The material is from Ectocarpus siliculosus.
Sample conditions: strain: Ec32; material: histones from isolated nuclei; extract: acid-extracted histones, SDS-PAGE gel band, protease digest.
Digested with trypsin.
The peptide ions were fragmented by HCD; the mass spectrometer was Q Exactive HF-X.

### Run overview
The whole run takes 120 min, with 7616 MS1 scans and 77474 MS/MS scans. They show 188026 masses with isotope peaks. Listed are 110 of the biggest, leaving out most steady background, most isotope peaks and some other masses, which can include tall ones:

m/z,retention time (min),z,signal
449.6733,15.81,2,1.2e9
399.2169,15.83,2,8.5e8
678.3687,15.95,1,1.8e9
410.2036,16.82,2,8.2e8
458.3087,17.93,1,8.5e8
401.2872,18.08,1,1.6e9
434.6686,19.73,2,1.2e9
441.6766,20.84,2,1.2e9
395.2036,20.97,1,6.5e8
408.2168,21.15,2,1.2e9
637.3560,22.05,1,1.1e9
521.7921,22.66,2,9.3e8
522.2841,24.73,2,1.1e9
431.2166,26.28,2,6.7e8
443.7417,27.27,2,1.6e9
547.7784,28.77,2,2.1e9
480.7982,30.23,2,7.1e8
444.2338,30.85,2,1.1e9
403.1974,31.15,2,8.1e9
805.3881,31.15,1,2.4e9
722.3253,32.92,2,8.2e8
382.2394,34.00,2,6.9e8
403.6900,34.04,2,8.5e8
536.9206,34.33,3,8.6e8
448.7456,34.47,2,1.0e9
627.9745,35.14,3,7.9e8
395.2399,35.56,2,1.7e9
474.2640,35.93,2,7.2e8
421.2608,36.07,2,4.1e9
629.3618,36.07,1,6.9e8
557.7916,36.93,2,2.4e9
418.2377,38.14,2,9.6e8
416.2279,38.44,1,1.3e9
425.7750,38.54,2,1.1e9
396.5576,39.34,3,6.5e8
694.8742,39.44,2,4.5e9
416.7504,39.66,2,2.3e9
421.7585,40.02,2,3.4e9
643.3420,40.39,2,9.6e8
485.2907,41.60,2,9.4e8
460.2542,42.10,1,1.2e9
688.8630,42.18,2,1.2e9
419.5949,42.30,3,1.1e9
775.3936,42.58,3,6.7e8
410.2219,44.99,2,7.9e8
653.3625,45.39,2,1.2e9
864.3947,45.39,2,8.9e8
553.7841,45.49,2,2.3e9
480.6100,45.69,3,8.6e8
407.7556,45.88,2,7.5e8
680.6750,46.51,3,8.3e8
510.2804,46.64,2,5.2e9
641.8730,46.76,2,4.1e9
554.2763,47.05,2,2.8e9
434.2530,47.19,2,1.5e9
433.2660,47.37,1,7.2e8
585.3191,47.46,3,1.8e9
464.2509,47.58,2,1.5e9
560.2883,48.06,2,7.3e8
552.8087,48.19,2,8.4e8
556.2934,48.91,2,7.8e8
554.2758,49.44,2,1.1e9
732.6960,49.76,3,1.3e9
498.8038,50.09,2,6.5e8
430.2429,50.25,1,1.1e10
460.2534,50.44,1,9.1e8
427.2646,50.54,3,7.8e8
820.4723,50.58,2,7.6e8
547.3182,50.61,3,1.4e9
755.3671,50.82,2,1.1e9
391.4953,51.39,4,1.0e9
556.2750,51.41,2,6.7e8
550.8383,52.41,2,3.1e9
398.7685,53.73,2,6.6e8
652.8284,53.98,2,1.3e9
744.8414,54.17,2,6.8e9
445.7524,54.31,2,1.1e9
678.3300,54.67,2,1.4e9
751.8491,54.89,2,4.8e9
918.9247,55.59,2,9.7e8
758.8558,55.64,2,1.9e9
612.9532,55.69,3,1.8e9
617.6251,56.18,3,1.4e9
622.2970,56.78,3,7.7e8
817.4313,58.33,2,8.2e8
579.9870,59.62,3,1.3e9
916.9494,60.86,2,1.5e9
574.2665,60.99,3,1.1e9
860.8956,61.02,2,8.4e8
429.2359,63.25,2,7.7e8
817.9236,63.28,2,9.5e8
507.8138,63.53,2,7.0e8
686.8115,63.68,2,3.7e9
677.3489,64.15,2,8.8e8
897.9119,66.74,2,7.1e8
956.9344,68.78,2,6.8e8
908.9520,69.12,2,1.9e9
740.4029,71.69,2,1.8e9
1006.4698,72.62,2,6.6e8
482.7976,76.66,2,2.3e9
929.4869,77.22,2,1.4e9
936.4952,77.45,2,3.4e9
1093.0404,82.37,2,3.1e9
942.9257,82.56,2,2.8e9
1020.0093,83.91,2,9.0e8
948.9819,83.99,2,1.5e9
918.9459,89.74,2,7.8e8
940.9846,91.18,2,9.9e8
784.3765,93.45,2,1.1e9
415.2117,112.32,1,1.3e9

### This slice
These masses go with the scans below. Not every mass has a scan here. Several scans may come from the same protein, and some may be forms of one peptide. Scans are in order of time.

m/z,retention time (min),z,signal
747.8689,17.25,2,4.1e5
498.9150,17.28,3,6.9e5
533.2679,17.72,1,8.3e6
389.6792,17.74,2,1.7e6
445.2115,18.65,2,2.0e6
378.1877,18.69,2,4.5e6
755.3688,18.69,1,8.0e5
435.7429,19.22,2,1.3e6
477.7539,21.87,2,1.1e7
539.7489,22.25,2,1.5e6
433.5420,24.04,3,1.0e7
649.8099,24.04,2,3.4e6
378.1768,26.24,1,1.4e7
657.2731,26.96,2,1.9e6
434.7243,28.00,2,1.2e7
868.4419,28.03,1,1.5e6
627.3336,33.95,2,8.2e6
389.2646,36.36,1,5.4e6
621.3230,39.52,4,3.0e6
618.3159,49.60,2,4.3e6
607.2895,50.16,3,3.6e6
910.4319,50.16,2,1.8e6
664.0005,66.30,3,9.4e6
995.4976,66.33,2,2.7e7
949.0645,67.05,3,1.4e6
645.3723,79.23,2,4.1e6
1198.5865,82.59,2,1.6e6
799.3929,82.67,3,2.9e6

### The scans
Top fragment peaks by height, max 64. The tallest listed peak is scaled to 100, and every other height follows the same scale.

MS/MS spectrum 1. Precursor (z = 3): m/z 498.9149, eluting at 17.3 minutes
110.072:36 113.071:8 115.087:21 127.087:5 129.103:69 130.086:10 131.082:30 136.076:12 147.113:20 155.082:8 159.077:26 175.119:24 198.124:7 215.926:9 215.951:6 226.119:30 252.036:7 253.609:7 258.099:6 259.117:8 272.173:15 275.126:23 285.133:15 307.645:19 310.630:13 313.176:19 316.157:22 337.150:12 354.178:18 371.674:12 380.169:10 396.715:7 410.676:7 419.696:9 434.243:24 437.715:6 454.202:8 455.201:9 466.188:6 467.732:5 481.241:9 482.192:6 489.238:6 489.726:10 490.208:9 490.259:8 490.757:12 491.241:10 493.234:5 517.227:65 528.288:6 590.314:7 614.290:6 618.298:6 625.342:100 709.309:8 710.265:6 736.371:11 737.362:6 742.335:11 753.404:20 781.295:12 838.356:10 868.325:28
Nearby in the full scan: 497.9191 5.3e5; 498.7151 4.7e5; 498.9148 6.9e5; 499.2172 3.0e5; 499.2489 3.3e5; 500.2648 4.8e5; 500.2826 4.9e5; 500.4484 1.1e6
Annotation: 110.072 (immonium H) | 175.119 (y(1)) | 259.117 (b(5)²⁺) | 272.173 (y(2)) | 275.126 (b(2)) | 307.645 (b(6)²⁺) | 313.176 (y(5)²⁺) | 354.178 (QPQ internal) | 371.674 (b(7)²⁺) | 380.169 (HGGQ internal) | 481.241 (y(8)-NH3²⁺) | 493.234 (p-NH3³⁺) | 517.227 (b(5)) | 528.288 (y(4)) | 614.290 (b(6)) | 625.342 (y(5)) | 736.371 (y(6)-NH3) | 742.335 (b(7)) | 753.404 (y(6))
Top candidate: HHGGQPQQPQQPR
How sure: 0.99
Source protein: J domain-containing protein (Esi_0196_0048, D8LHK2)

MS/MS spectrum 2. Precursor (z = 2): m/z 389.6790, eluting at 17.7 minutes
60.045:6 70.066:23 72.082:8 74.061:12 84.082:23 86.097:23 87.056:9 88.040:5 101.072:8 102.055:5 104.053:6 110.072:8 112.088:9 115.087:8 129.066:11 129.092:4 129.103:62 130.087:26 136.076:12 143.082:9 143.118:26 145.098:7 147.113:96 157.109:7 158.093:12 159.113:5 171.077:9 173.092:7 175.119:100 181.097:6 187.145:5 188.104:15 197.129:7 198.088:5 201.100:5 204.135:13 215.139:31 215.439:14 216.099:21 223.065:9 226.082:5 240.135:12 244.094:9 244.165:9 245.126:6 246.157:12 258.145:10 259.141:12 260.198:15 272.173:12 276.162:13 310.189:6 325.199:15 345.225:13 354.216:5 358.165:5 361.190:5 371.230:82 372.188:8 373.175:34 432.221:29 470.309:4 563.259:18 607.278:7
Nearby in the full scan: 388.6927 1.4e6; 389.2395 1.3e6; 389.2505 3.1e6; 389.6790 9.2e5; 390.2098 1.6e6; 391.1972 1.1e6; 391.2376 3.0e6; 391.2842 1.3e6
Annotation: 74.061 (immonium T) | 87.056 (a(1)) | 102.055 (immonium E) | 104.053 (immonium M) | 112.088 (immonium R-NH3) | 157.109 (y(1)-H2O) | 158.093 (y(1)-NH3) | 175.119 (y(1)) | 188.104 (a(2)) | 198.088 (b(2)-H2O) | 216.099 (b(2)) | 246.157 (y(2)) | 432.221 (y(4)) | 563.259 (y(5))
Top candidate: NTMGEAR
How sure: 0.65
Close rivals: none of these, 0.35
Source protein: Mannuronan C-5-epimerase (MEP2, D8LD45), if the peptide is right

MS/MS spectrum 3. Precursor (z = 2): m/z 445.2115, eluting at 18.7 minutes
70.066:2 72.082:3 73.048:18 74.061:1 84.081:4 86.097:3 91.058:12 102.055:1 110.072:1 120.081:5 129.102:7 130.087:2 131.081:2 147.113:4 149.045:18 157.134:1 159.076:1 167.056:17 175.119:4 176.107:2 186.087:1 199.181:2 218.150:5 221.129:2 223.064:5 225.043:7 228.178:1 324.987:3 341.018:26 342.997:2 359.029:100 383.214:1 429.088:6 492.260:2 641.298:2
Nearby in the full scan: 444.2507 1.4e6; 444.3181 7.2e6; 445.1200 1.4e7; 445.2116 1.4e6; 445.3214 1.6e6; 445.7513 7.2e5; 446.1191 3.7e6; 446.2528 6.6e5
Annotation: 74.061 (immonium T) | 102.055 (immonium E) | 110.072 (immonium H) | 120.081 (immonium F) | 175.119 (y(1)) | 221.129 (a(2)) | 383.214 (y(3)) | 641.298 (y(5))
Top candidate: FTEEAHR
How sure: 0.40
Close rivals: none of these, 0.60
Source protein: J domain-containing protein (Esi_0196_0048, D8LHK2), if the peptide is right

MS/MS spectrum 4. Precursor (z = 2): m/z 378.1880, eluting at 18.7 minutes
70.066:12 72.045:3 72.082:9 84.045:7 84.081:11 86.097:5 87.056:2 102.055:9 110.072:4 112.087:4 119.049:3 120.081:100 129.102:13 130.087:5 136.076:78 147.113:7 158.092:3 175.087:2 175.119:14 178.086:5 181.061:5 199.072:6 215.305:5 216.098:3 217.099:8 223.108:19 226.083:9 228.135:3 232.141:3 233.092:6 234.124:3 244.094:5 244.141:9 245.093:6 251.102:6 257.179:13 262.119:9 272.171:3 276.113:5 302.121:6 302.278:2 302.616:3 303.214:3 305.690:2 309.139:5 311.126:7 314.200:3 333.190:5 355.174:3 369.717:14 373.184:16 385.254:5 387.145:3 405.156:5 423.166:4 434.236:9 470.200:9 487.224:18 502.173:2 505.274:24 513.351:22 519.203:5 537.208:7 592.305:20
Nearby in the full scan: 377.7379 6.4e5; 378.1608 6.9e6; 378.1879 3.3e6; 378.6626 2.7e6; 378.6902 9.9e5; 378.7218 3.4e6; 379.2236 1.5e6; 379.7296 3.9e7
Annotation: 112.087 (immonium R-NH3) | 136.076 (immonium Y) | 158.092 (y(1)-NH3) | 175.119 (y(1)) | 223.108 (a(2)) | 232.141 (y(2)) | 233.092 (b(2)-H2O) | 251.102 (b(2)) | 333.190 (y(3)) | 434.236 (y(4)) | 505.274 (y(5)) | 592.305 (y(6))
Top candidate: YSATTGR
How sure: 0.99
Source protein: Mannuronan C-5-epimerase (MEP2, D8LD45)

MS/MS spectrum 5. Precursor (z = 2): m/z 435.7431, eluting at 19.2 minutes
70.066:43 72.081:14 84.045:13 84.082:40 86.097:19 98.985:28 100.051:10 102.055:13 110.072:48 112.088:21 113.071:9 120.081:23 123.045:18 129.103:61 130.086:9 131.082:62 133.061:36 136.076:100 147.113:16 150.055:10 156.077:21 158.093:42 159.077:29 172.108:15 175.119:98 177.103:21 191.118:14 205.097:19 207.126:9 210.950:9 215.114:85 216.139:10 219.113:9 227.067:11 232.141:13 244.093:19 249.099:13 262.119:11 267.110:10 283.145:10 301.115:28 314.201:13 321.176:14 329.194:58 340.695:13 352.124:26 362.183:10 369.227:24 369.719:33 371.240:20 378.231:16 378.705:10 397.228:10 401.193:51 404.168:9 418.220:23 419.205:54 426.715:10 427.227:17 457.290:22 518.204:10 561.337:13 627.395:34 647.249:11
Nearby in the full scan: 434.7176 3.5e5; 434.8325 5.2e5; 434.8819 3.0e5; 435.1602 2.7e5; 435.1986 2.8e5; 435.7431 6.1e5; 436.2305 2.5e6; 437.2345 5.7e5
Annotation: 70.066 (immonium P) | 84.045 (immonium Q-NH3) | 84.082 (immonium K-NH3) | 86.097 (immonium L/I) | 112.088 (immonium R-NH3) | 158.093 (y(1)-NH3) | 175.119 (y(1)) | 215.114 (y(2)-NH3) | 227.067 (b(2)-NH3) | 232.141 (y(2)) | 244.093 (b(2)) | 301.115 (b(3)) | 314.201 (y(6)²⁺) | 329.194 (y(3)) | 369.719 (y(7)-NH3²⁺) | 378.231 (y(7)²⁺) | 427.227 (p-NH3²⁺) | 457.290 (y(4)) | 627.395 (y(6))
Top candidate: DQGLKPGR
How sure: 0.99
Source protein: Novel Sm-like protein with long N-and C-terminal domains (LSm14-2, D7FK17)

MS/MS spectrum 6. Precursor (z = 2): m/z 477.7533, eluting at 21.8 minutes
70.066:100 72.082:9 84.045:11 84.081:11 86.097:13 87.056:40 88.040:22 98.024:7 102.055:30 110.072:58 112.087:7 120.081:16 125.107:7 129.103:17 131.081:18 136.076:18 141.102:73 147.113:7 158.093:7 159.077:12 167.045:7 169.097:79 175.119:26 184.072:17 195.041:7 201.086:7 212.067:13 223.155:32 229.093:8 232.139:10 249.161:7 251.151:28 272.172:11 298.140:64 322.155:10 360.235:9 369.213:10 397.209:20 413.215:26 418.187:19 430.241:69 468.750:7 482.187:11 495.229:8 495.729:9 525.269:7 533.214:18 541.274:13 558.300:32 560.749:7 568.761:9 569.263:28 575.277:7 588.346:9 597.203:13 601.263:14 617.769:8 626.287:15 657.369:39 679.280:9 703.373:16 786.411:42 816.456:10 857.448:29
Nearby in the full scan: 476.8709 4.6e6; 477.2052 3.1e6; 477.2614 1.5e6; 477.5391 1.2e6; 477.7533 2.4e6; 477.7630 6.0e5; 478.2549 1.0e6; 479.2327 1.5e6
Annotation: 70.066 (immonium P) | 72.082 (immonium V) | 84.045 (immonium E-H2O) | 102.055 (immonium E) | 112.087 (immonium R-NH3) | 131.081 (TG-CO internal) | 141.102 (a(2)) | 158.093 (y(1)-NH3) | 159.077 (TG internal) | 169.097 (b(2)) | 175.119 (y(1)) | 201.086 (AE internal) | 232.139 (y(2)) | 298.140 (b(3)) | 369.213 (a(4)) | 397.209 (b(4)) | 413.215 (y(4)-NH3) | 430.241 (y(4)) | 468.750 (p-H2O²⁺) | 525.269 (b(5)) | 541.274 (y(5)-NH3) | 558.300 (y(5)) | 657.369 (y(6)) | 786.411 (y(7)) | 857.448 (y(8))
Top candidate: PAEVQPTGR
How sure: 0.99
Source protein: Mannuronan C-5-epimerase (MEP2, D8LD45)

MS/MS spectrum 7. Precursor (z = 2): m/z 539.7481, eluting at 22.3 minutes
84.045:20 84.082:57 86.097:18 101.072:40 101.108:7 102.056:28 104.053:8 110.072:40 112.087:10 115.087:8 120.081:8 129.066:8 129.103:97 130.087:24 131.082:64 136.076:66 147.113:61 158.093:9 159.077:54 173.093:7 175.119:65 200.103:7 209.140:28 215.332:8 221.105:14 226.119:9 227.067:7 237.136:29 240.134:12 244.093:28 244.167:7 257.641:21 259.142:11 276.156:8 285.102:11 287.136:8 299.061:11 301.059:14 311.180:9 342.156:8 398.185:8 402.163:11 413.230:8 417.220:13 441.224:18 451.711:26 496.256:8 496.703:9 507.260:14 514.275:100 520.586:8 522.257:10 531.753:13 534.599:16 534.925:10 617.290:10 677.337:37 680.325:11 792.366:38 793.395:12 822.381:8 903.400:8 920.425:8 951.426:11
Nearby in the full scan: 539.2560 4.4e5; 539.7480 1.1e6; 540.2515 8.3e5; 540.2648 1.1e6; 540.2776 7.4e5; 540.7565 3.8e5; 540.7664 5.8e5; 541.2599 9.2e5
Annotation: 84.045 (immonium Q-NH3) | 101.072 (immonium Q) | 112.087 (immonium R-NH3) | 131.082 (a(2)) | 136.076 (immonium Y) | 158.093 (y(1)-NH3) | 159.077 (b(2)) | 175.119 (y(1)) | 257.641 (y(5)²⁺) | 259.142 (a(3)) | 287.136 (b(3)) | 402.163 (b(4)) | 417.220 (y(4)) | 451.711 (y(8)-H2O²⁺) | 514.275 (y(5)) | 677.337 (y(6)) | 792.366 (y(7)) | 903.400 (y(8)-NH3) | 920.425 (y(8))
Top candidate: SAQDYPGNAR
How sure: 0.99
Source protein: J domain-containing protein (Esi_0196_0048, D8LHK2)

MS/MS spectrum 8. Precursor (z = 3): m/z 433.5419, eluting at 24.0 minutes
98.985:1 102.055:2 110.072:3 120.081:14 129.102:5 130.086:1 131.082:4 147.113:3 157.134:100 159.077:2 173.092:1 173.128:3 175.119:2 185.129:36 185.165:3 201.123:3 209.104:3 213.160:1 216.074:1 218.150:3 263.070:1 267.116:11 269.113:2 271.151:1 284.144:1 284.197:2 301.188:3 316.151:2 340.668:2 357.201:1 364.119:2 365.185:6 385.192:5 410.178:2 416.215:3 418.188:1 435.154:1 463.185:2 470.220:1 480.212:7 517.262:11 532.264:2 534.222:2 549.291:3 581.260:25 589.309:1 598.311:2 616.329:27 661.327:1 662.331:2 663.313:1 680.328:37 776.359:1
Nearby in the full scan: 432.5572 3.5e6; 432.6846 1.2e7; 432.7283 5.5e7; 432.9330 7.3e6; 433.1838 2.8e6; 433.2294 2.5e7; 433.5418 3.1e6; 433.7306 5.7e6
Annotation: 102.055 (immonium E) | 110.072 (immonium H) | 120.081 (immonium F) | 129.102 (y(1)-H2O) | 130.086 (y(1)-NH3) | 147.113 (y(1)) | 209.104 (b(2)) | 410.178 (b(5)) | 661.327 (y(5)) | 776.359 (y(6))
Top candidate: AHGGSLDFEHTK
How sure: 0.90
Source protein: Mannuronan C-5-epimerase (MEP2, D8LD45)
Probable co-eluting peptide: AIVTDM[+15.9949]AK [z=2] - 185.129 (b(2)) | 218.150 (y(2)) | 284.197 (b(3)) | 365.185 (y(3)) | 480.212 (y(4)) | 581.260 (y(5)) | 680.328 (y(6))

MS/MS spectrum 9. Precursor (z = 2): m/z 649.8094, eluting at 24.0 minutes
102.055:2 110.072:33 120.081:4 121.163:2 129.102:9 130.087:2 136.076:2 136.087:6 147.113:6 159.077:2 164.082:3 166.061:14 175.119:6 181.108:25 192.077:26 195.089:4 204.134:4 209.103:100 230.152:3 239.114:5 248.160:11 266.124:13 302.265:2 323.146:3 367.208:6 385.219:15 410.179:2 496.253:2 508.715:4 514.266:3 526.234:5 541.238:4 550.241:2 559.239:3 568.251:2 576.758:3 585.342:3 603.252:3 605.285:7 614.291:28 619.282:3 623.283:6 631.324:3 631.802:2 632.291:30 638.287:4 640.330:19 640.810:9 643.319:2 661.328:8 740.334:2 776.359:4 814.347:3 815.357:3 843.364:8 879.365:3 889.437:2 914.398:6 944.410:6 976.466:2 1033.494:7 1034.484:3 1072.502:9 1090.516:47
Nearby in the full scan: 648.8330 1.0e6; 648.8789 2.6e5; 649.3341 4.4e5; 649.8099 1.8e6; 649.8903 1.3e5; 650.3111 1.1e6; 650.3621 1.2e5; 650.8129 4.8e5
The same neutral mass as scan 8, at another charge and at about the same time. Shared peaks include that scan's b(2), b(5), y(1), y(5) and y(6).
Annotation: 102.055 (immonium E) | 110.072 (immonium H) | 120.081 (immonium F) | 129.102 (y(1)-H2O) | 130.087 (y(1)-NH3) | 147.113 (y(1)) | 181.108 (a(2)) | 195.089 (HG internal) | 209.103 (b(2)) | 230.152 (y(2)-H2O) | 239.114 (HT internal) | 248.160 (y(2)) | 266.124 (b(3)) | 323.146 (b(4)) | 367.208 (y(3)-H2O) | 385.219 (y(3)) | 410.179 (b(5)) | 496.253 (y(4)-H2O) | 514.266 (y(4)) | 526.234 (b(10)²⁺) | 576.758 (b(11)²⁺) | 605.285 (y(11)-H2O²⁺) | 614.291 (y(11)²⁺) | 638.287 (b(7)) | 640.810 (p-H2O²⁺) | 643.319 (y(5)-H2O) | 661.328 (y(5)) | 776.359 (y(6)) | 889.437 (y(7)) | 914.398 (b(9)) | 976.466 (y(8)) | 1033.494 (y(9)) | 1072.502 (y(10)-H2O) | 1090.516 (y(10))
Top candidate: AHGGSLDFEHTK
How sure: 0.99
Source protein: Mannuronan C-5-epimerase (MEP2, D8LD45)

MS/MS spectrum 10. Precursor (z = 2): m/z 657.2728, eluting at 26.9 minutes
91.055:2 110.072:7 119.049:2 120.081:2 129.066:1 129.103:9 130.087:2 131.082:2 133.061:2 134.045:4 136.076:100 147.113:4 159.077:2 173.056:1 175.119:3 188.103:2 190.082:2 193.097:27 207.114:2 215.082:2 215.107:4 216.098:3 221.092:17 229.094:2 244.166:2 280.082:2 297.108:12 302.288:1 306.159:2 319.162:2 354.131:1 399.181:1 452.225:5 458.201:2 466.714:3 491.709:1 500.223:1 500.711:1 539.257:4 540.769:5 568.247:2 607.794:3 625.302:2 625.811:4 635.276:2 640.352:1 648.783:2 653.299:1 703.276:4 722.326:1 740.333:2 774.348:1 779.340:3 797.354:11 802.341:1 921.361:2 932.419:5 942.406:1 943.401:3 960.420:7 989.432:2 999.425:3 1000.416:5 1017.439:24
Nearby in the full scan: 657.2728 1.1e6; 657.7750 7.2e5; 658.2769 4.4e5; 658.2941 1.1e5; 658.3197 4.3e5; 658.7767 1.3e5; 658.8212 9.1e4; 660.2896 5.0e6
Annotation: 110.072 (immonium H) | 134.045 (y(1)) | 136.076 (immonium Y) | 188.103 (a(2)) | 193.097 (GY-CO internal) | 216.098 (b(2)) | 221.092 (GY internal) | 297.108 (y(2)) | 354.131 (y(3)) | 399.181 (b(8)²⁺) | 452.225 (b(4)) | 500.223 (b(10)-H2O²⁺) | 500.711 (b(10)-NH3²⁺) | 539.257 (b(5)) | 625.302 (a(6)) | 653.299 (b(6)) | 722.326 (b(7)-H2O) | 740.333 (b(7)) | 779.340 (b(8)-H2O) | 797.354 (b(8)) | 932.419 (a(9)) | 942.406 (b(9)-H2O) | 960.420 (b(9)) | 999.425 (b(10)-H2O) | 1000.416 (b(10)-NH3) | 1017.439 (b(10))
Top candidate: NTVHSNSGYGYD
How sure: 0.99
Source protein: Mannuronan C-5-epimerase (MEP2, D8LD45)

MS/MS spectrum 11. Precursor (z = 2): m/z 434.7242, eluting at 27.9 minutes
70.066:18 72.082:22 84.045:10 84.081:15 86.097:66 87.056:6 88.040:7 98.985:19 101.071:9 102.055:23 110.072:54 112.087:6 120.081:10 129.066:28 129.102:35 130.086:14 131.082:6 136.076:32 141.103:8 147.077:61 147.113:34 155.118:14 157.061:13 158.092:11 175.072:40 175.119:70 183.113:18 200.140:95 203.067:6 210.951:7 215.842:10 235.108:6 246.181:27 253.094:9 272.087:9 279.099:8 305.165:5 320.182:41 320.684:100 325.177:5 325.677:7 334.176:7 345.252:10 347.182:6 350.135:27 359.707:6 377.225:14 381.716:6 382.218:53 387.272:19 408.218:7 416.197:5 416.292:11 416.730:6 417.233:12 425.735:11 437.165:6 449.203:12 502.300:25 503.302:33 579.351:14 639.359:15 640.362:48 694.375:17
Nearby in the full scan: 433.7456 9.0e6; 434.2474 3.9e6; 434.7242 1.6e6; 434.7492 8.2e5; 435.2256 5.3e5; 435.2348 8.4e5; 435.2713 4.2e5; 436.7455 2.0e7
Annotation: 72.082 (immonium V) | 84.081 (immonium K-NH3) | 88.040 (immonium D) | 129.102 (y(1)-H2O) | 130.086 (y(1)-NH3) | 136.076 (immonium Y) | 147.077 (a(2)) | 147.113 (y(1)) | 157.061 (b(2)-H2O) | 175.072 (b(2)) | 246.181 (y(2)) | 272.087 (b(3)-H2O) | 334.176 (YAV internal) | 345.252 (y(3)) | 350.135 (DYA internal) | 416.292 (y(4)) | 437.165 (SDYA internal) | 449.203 (DYAV internal) | 579.351 (y(5)) | 694.375 (y(6))
Top candidate: SSDYAVVK
How sure: 0.99
Source protein: Mannuronan C-5-epimerase (MEP2, D8LD45)

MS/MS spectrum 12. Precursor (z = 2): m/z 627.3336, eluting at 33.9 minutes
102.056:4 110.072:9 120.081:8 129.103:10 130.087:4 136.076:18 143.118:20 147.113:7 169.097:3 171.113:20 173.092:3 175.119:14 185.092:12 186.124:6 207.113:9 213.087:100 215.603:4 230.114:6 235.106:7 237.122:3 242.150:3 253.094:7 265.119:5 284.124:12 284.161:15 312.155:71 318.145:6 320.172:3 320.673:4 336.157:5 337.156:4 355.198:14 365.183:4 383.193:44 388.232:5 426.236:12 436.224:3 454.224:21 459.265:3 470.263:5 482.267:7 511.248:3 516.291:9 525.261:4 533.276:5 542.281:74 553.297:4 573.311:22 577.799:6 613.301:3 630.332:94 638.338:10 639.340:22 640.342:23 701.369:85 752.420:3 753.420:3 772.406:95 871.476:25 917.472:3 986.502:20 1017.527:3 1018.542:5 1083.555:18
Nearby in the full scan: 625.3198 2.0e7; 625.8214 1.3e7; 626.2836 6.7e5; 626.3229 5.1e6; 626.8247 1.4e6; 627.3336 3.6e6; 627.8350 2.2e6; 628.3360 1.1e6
Annotation: 143.118 (a(2)) | 169.097 (AP internal) | 171.113 (b(2)) | 175.119 (y(1)) | 185.092 (PD-CO internal) | 213.087 (PD internal) | 242.150 (VAA internal) | 284.124 (APD internal) | 312.155 (PDV internal) | 355.198 (a(4)) | 365.183 (b(4)-H2O) | 383.193 (b(4)) | 388.232 (y(4)) | 459.265 (y(5)) | 511.248 (PDVAAG internal) | 516.291 (y(6)) | 533.276 (y(13)-H2O²⁺) | 542.281 (y(13)²⁺) | 553.297 (b(6)) | 573.311 (y(7)) | 577.799 (y(14)²⁺) | 613.301 (y(8)-NH3) | 630.332 (y(8)) | 701.369 (y(9)) | 772.406 (y(10)) | 871.476 (y(11)) | 986.502 (y(12)) | 1083.555 (y(13))
Top candidate: VAPDVAAGGGAGGVR
How sure: 0.99
Source protein: Novel Sm-like protein with long N-and C-terminal domains (LSm14-2, D7FK17)

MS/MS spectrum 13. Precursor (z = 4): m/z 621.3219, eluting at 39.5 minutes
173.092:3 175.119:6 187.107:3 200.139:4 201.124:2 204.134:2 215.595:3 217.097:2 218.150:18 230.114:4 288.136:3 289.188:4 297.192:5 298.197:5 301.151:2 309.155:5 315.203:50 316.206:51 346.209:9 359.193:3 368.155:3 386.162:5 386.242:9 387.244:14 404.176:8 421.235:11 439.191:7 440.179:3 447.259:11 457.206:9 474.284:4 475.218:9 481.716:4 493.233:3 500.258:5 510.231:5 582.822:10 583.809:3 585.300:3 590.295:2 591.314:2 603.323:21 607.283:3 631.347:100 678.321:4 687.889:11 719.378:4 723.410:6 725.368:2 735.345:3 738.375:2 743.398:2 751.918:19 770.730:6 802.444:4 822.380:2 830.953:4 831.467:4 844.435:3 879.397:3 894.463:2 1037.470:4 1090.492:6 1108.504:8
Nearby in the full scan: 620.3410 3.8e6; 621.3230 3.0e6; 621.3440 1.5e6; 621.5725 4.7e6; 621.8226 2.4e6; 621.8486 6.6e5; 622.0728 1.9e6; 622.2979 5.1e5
Annotation: 175.119 (y(1)) | 230.114 (TGA internal) | 309.155 (b(4)) | 421.235 (y(11)³⁺) | 582.822 (y(10)²⁺) | 607.283 (b(8)) | 631.347 (y(11)²⁺) | 678.321 (b(9)) | 687.889 (y(12)²⁺) | 723.410 (y(13)²⁺) | 735.345 (b(10)) | 751.918 (y(14)²⁺) | 802.444 (y(15)²⁺) | 822.380 (b(11)) | 830.953 (y(16)²⁺) | 879.397 (b(12)) | 894.463 (y(18)-NH3²⁺) | 1037.470 (b(14)) | 1090.492 (b(15)-H2O) | 1108.504 (b(15))
Top candidate: GPPGPGSGAGSGTGALPGQGNHLLNRR
How sure: 0.90
Source protein: Novel Sm-like protein with long N-and C-terminal domains (LSm14-2, D7FK17)

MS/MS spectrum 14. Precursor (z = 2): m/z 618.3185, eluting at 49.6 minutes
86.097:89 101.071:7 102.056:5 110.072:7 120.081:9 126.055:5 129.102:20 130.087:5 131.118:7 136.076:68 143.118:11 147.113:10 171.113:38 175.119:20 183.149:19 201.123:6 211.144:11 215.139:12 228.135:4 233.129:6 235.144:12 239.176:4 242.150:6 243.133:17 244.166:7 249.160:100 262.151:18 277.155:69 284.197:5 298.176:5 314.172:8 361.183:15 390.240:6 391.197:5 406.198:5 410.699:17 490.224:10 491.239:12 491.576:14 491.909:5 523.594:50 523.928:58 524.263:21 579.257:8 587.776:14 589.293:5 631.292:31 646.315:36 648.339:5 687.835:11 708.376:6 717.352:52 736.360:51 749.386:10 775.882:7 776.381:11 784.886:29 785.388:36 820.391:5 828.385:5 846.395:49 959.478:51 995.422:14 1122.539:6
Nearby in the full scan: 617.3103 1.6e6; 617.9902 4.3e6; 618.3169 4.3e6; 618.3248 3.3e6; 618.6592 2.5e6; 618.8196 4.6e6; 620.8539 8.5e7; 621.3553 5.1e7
Annotation: 86.097 (immonium L/I) | 102.056 (immonium E) | 136.076 (immonium Y) | 175.119 (y(1)) | 215.139 (LE-CO internal) | 228.135 (AGV internal) | 243.133 (LE internal) | 249.160 (a(2)) | 277.155 (b(2)) | 314.172 (LEA internal) | 361.183 (y(3)) | 390.240 (b(3)) | 406.198 (YLE internal) | 490.224 (y(4)) | 589.293 (y(5)) | 646.315 (y(6)) | 717.352 (y(7)) | 828.385 (y(8)-H2O) | 846.395 (y(8)) | 959.478 (y(9)) | 1122.539 (y(10))
Top candidate: LYLEAGVEGER
How sure: 0.99
Source protein: Mannuronan C-5-epimerase (MEP2, D8LD45)

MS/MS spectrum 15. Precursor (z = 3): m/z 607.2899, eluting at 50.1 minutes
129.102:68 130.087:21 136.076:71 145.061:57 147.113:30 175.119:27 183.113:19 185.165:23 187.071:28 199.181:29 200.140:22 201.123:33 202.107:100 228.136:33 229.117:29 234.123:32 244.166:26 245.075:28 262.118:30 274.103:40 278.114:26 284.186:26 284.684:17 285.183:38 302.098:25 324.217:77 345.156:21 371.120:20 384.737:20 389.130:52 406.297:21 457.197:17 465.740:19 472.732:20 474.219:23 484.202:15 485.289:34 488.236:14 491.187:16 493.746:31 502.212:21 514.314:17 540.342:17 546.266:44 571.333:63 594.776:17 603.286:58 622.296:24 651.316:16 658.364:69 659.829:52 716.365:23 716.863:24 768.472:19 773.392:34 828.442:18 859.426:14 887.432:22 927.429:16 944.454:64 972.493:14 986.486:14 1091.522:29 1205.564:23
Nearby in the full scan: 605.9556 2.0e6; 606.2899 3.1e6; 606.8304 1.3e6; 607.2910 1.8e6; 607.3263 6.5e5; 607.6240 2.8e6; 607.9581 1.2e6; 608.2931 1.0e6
Annotation: 129.102 (y(1)-H2O) | 130.087 (y(1)-NH3) | 145.061 (b(2)) | 147.113 (y(1)) | 187.071 (GE internal) | 200.140 (LN-CO internal) | 201.123 (DL-CO internal) | 228.136 (LN internal) | 229.117 (DL internal) | 234.123 (NF-CO internal) | 244.166 (y(2)) | 245.075 (ED internal) | 262.118 (NF internal) | 274.103 (b(3)) | 302.098 (GED internal) | 371.120 (b(4)-H2O) | 389.130 (b(4)) | 472.732 (y(10)²⁺) | 474.219 (a(5)) | 484.202 (b(5)-H2O) | 502.212 (b(5)) | 514.314 (y(5)) | 546.266 (y(11)²⁺) | 571.333 (y(6)) | 594.776 (y(12)-NH3²⁺) | 603.286 (y(12)²⁺) | 651.316 (y(13)-NH3²⁺) | 658.364 (y(7)) | 659.829 (y(13)²⁺) | 716.365 (y(14)²⁺) | 716.863 (y(14)²⁺ isotope) | 773.392 (y(8)) | 887.432 (y(9)) | 927.429 (y(10)-NH3) | 944.454 (y(10)) | 1091.522 (y(11)) | 1205.564 (y(12))
Top candidate: SGEDLLNFGNDSGGGRPK
How sure: 0.99
Source protein: J domain-containing protein (Esi_0196_0048, D8LHK2)

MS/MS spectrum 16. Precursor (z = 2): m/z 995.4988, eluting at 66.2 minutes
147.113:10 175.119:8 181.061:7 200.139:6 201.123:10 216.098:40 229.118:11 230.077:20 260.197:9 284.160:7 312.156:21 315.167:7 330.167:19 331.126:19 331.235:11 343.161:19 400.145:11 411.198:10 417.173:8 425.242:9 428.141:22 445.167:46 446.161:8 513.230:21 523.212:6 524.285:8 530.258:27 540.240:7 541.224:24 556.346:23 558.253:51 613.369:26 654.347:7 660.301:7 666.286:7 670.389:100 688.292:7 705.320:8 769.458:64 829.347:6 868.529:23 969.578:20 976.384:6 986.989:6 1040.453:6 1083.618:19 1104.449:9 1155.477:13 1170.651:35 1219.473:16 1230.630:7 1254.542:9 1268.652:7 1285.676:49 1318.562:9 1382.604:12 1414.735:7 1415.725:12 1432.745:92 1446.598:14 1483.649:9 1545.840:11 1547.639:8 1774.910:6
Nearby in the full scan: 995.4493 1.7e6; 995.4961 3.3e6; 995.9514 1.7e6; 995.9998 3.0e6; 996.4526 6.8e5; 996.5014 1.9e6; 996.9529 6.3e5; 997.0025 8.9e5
Annotation: 147.113 (y(1)) | 201.123 (TV internal) | 216.098 (b(2)) | 230.077 (DN internal) | 260.197 (y(2)) | 315.167 (NTV internal) | 331.126 (b(3)) | 331.235 (y(3)) | 343.161 (DNI internal) | 417.173 (a(4)) | 428.141 (b(4)-NH3) | 445.167 (b(4)) | 530.258 (a(5)) | 540.240 (b(5)-H2O) | 541.224 (b(5)-NH3) | 556.346 (y(5)) | 558.253 (b(5)) | 613.369 (y(6)) | 670.389 (y(7)) | 688.292 (b(6)-NH3) | 705.320 (b(6)) | 769.458 (y(8)) | 868.529 (y(9)) | 969.578 (y(10)) | 986.989 (p-NH3²⁺) | 1083.618 (y(11)) | 1170.651 (y(12)) | 1268.652 (y(13)-NH3) | 1285.676 (y(13)) | 1414.735 (y(14)-H2O) | 1415.725 (y(14)-NH3) | 1432.745 (y(14)) | 1545.840 (y(15)) | 1774.910 (y(17))
Top candidate: SQDNIFDSNTVVGGPQAIK
How sure: 0.99
Source protein: Mannuronan C-5-epimerase (MEP2, D8LD45)
Probable co-eluting peptide: DLTLTGAVDQM[+15.9949]YSEM[+15.9949]AGR [z=2] - 175.119 (y(1)) | 229.118 (b(2)) | 330.167 (b(3)) | 666.286 (y(6)) | 829.347 (y(7)) | 976.384 (y(8)) | 1104.449 (y(9)) | 1219.473 (y(10)) | 1446.598 (y(13)) | 1547.639 (y(14))

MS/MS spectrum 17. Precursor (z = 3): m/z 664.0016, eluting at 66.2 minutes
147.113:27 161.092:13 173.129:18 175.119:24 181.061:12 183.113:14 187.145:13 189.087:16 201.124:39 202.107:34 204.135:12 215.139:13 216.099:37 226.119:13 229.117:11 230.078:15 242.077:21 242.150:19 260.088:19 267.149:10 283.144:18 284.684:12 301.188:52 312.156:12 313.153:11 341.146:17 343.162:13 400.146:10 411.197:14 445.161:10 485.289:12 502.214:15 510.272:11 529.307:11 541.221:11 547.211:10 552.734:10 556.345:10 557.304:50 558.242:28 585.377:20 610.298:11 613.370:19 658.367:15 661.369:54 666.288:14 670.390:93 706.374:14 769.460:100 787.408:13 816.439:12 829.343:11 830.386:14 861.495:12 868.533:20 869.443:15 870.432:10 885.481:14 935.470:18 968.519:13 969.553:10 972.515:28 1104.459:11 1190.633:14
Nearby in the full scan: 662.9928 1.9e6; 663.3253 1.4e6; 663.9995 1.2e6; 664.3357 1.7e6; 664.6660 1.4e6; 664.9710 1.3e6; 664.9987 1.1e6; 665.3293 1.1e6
Same neutral mass as scan 16, at another charge and at about the same time. Shared peaks include scan 16's b(4), b(5), y(1), y(5), y(6), y(7), y(8) and y(9).
Annotation: 147.113 (y(1)) | 216.099 (b(2)) | 343.162 (DNI internal) | 445.161 (b(4)) | 485.289 (y(10)²⁺) | 541.221 (b(5)-NH3) | 556.345 (y(5)) | 558.242 (b(5)) | 613.370 (y(6)) | 670.390 (y(7)) | 769.460 (y(8)) | 868.533 (y(9)) | 1104.459 (b(10)-H2O)
Top candidate: SQDNIFDSNTVVGGPQAIK
How sure: 0.99
Source protein: Mannuronan C-5-epimerase (MEP2, D8LD45)
Probable co-eluting peptide: AGLLSGQDPLLSR [z=2] - 175.119 (y(1)) | 242.150 (b(3)) | 585.377 (y(5)) | 885.481 (y(8)) | 972.515 (y(9))

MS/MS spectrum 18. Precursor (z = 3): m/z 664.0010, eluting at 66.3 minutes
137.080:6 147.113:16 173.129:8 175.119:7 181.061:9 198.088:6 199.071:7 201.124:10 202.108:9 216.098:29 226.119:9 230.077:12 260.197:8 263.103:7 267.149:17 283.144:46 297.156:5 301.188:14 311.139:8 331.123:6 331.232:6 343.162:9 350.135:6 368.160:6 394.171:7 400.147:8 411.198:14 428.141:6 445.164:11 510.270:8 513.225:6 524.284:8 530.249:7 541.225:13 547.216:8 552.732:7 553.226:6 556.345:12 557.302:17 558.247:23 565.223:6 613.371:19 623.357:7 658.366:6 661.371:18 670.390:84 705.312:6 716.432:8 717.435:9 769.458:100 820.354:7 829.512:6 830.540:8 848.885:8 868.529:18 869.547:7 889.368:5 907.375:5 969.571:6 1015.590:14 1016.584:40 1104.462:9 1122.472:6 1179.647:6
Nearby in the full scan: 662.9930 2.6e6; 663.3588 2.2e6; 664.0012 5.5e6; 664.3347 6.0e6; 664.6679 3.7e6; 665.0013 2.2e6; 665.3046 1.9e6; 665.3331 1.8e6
Same precursor as scan 17 and at about the same time. The peaks in common include scan 17's b(4), b(5), y(1), y(5), y(6), y(7), y(8) and y(9).
Annotation: 147.113 (y(1)) | 173.129 (TV-CO internal) | 198.088 (b(2)-H2O) | 199.071 (b(2)-NH3) | 201.124 (TV internal) | 216.098 (b(2)) | 226.119 (PQ internal) | 230.077 (DN internal) | 260.197 (y(2)) | 263.103 (FD internal) | 297.156 (PQA internal) | 331.123 (b(3)) | 331.232 (y(3)) | 343.162 (DNI internal) | 350.135 (FDS internal) | 428.141 (b(4)-NH3) | 445.164 (b(4)) | 541.225 (b(5)-NH3) | 556.345 (y(5)) | 558.247 (b(5)) | 613.371 (y(6)) | 670.390 (y(7)) | 705.312 (b(6)) | 769.458 (y(8)) | 820.354 (b(7)) | 868.529 (y(9)) | 889.368 (b(8)-H2O) | 907.375 (b(8)) | 969.571 (y(10)) | 1104.462 (b(10)-H2O) | 1122.472 (b(10))
Top candidate: SQDNIFDSNTVVGGPQAIK
How sure: 0.99
Source protein: Mannuronan C-5-epimerase (MEP2, D8LD45)

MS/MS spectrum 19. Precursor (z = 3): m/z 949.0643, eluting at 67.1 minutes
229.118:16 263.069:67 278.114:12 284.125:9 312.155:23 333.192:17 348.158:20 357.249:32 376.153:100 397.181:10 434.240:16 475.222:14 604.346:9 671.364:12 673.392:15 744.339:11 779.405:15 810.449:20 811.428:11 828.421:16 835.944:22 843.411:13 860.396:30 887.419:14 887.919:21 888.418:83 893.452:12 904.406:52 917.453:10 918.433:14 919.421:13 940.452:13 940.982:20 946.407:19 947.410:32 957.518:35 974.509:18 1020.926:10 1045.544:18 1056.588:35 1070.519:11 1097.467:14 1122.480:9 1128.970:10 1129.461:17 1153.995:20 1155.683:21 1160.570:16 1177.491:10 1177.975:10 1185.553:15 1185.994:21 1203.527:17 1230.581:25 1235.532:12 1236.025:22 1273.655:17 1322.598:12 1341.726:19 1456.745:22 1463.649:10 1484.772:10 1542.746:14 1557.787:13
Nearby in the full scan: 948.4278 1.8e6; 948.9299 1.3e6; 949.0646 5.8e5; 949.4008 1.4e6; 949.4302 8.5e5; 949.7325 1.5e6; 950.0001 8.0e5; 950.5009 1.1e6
Annotation: 263.069 (b(2)) | 312.155 (b(3)-CH4SO) | 333.192 (y(2)) | 348.158 (a(3)) | 376.153 (b(3)) | 434.240 (y(3)) | 475.222 (b(4)) | 604.346 (y(5)) | 946.407 (y(16)-H2O²⁺) | 1020.926 (y(17)²⁺) | 1070.519 (y(9)) | 1128.970 (y(19)²⁺) | 1185.553 (y(10)) | 1185.994 (y(20)²⁺) | 1235.532 (y(21)²⁺) | 1236.025 (y(21)²⁺ isotope) | 1322.598 (y(11))
Top candidate: M[+15.9949]DIVNSEMGYM[+31.9898]GFHDSESYGLTWK
How sure: 0.25
Close rivals: M[+15.9949]DIVNSEM[+31.9898]GYMGFHDSESYGLTWK, 0.15; none of these, 0.60
Source protein: Mannuronan C-5-epimerase (MEP2, D8LD45), if the peptide is right

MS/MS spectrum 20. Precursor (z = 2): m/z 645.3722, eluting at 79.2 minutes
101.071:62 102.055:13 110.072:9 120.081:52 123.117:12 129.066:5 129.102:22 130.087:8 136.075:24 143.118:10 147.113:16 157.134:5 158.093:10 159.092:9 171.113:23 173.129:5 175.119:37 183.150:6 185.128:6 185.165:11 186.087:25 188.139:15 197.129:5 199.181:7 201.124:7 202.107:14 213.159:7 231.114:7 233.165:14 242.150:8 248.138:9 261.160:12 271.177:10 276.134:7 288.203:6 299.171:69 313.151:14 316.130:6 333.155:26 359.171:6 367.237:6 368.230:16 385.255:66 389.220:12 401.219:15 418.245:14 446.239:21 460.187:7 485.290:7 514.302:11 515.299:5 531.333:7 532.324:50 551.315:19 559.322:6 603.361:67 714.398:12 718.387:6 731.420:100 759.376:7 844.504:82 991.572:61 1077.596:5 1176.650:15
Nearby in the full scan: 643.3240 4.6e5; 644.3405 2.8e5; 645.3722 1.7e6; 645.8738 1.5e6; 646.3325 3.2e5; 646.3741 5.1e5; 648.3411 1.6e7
Annotation: 101.071 (immonium Q) | 120.081 (immonium F) | 143.118 (a(2)) | 158.093 (y(1)-NH3) | 171.113 (b(2)) | 175.119 (y(1)) | 186.087 (GQ internal) | 233.165 (FL-CO internal) | 242.150 (LQ internal) | 248.138 (QF-CO internal) | 261.160 (FL internal) | 271.177 (a(3)) | 276.134 (QF internal) | 288.203 (y(2)) | 299.171 (b(3)) | 333.155 (GQF internal) | 368.230 (y(3)-NH3) | 385.255 (y(3)) | 389.220 (QFL internal) | 418.245 (a(4)) | 446.239 (b(4)) | 515.299 (y(4)-NH3) | 531.333 (a(5)) | 532.324 (y(4)) | 559.322 (b(5)) | 603.361 (y(5)) | 714.398 (y(6)-NH3) | 731.420 (y(6)) | 844.504 (y(7)) | 991.572 (y(8)) | 1176.650 (y(10))
Top candidate: LGQFLQAFPLR
How sure: 0.99
Source protein: J domain-containing protein (Esi_0196_0048, D8LHK2)

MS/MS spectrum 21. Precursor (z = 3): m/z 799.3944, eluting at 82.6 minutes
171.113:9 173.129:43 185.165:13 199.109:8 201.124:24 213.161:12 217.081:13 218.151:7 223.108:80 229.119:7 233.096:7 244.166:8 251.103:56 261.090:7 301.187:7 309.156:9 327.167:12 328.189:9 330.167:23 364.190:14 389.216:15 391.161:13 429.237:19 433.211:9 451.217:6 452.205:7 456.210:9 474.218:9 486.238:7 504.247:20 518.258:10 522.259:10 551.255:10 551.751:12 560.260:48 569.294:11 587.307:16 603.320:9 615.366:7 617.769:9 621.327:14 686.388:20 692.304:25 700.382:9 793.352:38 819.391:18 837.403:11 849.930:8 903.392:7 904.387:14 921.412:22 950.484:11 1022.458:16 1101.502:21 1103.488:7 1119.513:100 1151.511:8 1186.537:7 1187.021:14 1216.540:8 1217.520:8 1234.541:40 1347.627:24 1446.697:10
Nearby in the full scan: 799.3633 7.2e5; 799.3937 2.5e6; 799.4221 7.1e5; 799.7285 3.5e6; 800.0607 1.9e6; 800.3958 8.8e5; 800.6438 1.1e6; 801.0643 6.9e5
Annotation: 171.113 (AV internal) | 185.165 (IV-CO internal) | 199.109 (PT internal) | 201.124 (y(2)-NH3) | 213.161 (IV internal) | 217.081 (SE internal) | 218.151 (y(2)) | 223.108 (a(2)) | 229.119 (LD internal) | 233.096 (b(2)-H2O) | 251.103 (b(2)) | 309.156 (PTQ-H2O internal) | 327.167 (PTQ internal) | 328.189 (VLD internal) | 330.167 (SEI internal) | 364.190 (b(3)) | 389.216 (y(4)) | 429.237 (VSEI internal) | 433.211 (b(4)-H2O) | 451.217 (b(4)) | 452.205 (y(8)-H2O²⁺) | 504.247 (b(5)-H2O) | 518.258 (y(5)) | 522.259 (b(5)) | 551.255 (y(10)-H2O²⁺) | 551.751 (y(10)-NH3²⁺) | 560.260 (y(10)²⁺) | 603.320 (b(6)-H2O) | 617.769 (y(11)²⁺) | 621.327 (b(6)) | 692.304 (y(6)) | 793.352 (y(7)) | 819.391 (b(8)-H2O) | 837.403 (b(8)) | 903.392 (y(8)-H2O) | 904.387 (y(8)-NH3) | 921.412 (y(8)) | 950.484 (b(9)) | 1022.458 (y(9)) | 1101.502 (y(10)-H2O) | 1119.513 (y(10)) | 1216.540 (y(11)-H2O) | 1217.520 (y(11)-NH3) | 1234.541 (y(11)) | 1347.627 (y(12)) | 1446.697 (y(13))
Top candidate: SYISAVSEIVLDPTQTC[+71.0371]EGNAK
How sure: 0.90
Source protein: Mannuronan C-5-epimerase (MEP2, D8LD45)

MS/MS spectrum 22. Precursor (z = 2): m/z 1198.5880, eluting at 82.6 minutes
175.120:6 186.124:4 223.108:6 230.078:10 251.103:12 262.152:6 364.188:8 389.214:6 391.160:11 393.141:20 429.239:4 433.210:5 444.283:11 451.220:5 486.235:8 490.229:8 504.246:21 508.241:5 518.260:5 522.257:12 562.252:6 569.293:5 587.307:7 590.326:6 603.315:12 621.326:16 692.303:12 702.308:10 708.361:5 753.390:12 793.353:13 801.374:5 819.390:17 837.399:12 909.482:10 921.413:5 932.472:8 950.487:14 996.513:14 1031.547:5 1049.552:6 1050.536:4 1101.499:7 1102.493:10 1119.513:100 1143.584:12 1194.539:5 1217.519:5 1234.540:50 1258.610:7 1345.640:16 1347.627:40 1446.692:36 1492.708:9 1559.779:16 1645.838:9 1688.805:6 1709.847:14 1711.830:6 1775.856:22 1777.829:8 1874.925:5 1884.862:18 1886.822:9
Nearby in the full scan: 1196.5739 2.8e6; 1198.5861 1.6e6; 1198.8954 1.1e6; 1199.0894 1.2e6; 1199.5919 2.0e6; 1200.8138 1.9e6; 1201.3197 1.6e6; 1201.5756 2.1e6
The same neutral mass as scan 21, in a different charge state and at about the same time. Shared peaks include that scan's y(5), y(6), y(7), y(8), y(10), y(11), y(12) and y(13).
Annotation: 223.108 (a(2)) | 251.103 (b(2)) | 364.188 (b(3)) | 389.214 (y(4)) | 429.239 (VSEI internal) | 433.210 (b(4)-H2O) | 451.220 (b(4)) | 504.246 (b(5)-H2O) | 518.260 (y(5)) | 522.257 (b(5)) | 603.315 (b(6)-H2O) | 621.326 (b(6)) | 692.303 (y(6)) | 708.361 (b(7)) | 793.353 (y(7)) | 819.390 (b(8)-H2O) | 837.399 (b(8)) | 921.413 (y(8)) | 932.472 (b(9)-H2O) | 950.487 (b(9)) | 1031.547 (b(10)-H2O) | 1049.552 (b(10)) | 1101.499 (y(10)-H2O) | 1102.493 (y(10)-NH3) | 1119.513 (y(10)) | 1217.519 (y(11)-NH3) | 1234.540 (y(11)) | 1347.627 (y(12)) | 1446.692 (y(13)) | 1559.779 (y(14)) | 1775.856 (y(16)) | 1874.925 (y(17))
Top candidate: SYISAVSEIVLDPTQTC[+71.0371]EGNAK
How sure: 0.90
Source protein: Mannuronan C-5-epimerase (MEP2, D8LD45)

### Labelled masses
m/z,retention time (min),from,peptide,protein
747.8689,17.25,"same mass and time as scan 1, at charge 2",HHGGQPQQPQQPR,J domain-containing protein (D8LHK2)
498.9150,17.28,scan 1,HHGGQPQQPQQPR,J domain-containing protein (D8LHK2)
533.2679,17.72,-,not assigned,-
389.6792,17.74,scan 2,NTMGEAR (uncertain),"MEP2, if the peptide is right"
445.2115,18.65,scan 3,FTEEAHR (only a guess),"J domain-containing protein (D8LHK2), if the peptide is right"
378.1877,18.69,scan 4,YSATTGR,MEP2
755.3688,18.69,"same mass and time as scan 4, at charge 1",YSATTGR,MEP2
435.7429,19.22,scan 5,DQGLKPGR,LSm14-2
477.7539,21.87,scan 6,PAEVQPTGR,MEP2
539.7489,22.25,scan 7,SAQDYPGNAR,J domain-containing protein (D8LHK2)
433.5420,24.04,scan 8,AHGGSLDFEHTK,MEP2
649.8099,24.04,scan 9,AHGGSLDFEHTK,MEP2
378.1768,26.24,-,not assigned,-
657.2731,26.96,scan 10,NTVHSNSGYGYD,MEP2
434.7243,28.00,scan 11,SSDYAVVK,MEP2
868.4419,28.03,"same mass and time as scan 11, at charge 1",SSDYAVVK,MEP2
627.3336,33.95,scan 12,VAPDVAAGGGAGGVR,LSm14-2
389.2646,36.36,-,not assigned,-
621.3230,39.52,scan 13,GPPGPGSGAGSGTGALPGQGNHLLNRR,LSm14-2
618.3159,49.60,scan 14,LYLEAGVEGER,MEP2
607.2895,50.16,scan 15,SGEDLLNFGNDSGGGRPK,J domain-containing protein (D8LHK2)
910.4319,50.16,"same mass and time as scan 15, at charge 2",SGEDLLNFGNDSGGGRPK,J domain-containing protein (D8LHK2)
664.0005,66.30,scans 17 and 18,SQDNIFDSNTVVGGPQAIK,MEP2
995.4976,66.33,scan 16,SQDNIFDSNTVVGGPQAIK,MEP2
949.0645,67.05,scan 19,M[+15.9949]DIVNSEMGYM[+31.9898]GFHDSESYGLTWK (only a guess),"MEP2, if the peptide is right"
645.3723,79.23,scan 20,LGQFLQAFPLR,J domain-containing protein (D8LHK2)
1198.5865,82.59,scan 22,SYISAVSEIVLDPTQTC[+71.0371]EGNAK,MEP2
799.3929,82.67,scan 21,SYISAVSEIVLDPTQTC[+71.0371]EGNAK,MEP2

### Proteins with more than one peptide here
- Scans 1, 7, 15 and 20: 4 peptides of J domain-containing protein (Esi_0196_0048, D8LHK2). These scans cover residues 38-48, 142-164 and 283-300 of its 568 residues. Scan 3 may belong here too.
- Scans 4, 6, 8, 9, 10, 11, 14, 16, 17, 18, 21 and 22: 8 peptides of Mannuronan C-5-epimerase (MEP2, D8LD45). These scans cover residues 125-142, 234-245, 265-286, 365-376, 430-437 and 503-530 of its 593 residues. Scans 2 and 19 may belong here too.
- Scans 5, 12 and 13: 3 peptides of Novel Sm-like protein with long N-and C-terminal domains (LSm14-2, D7FK17). These scans cover residues 108-122, 143-150 and 169-195 of its 327 residues.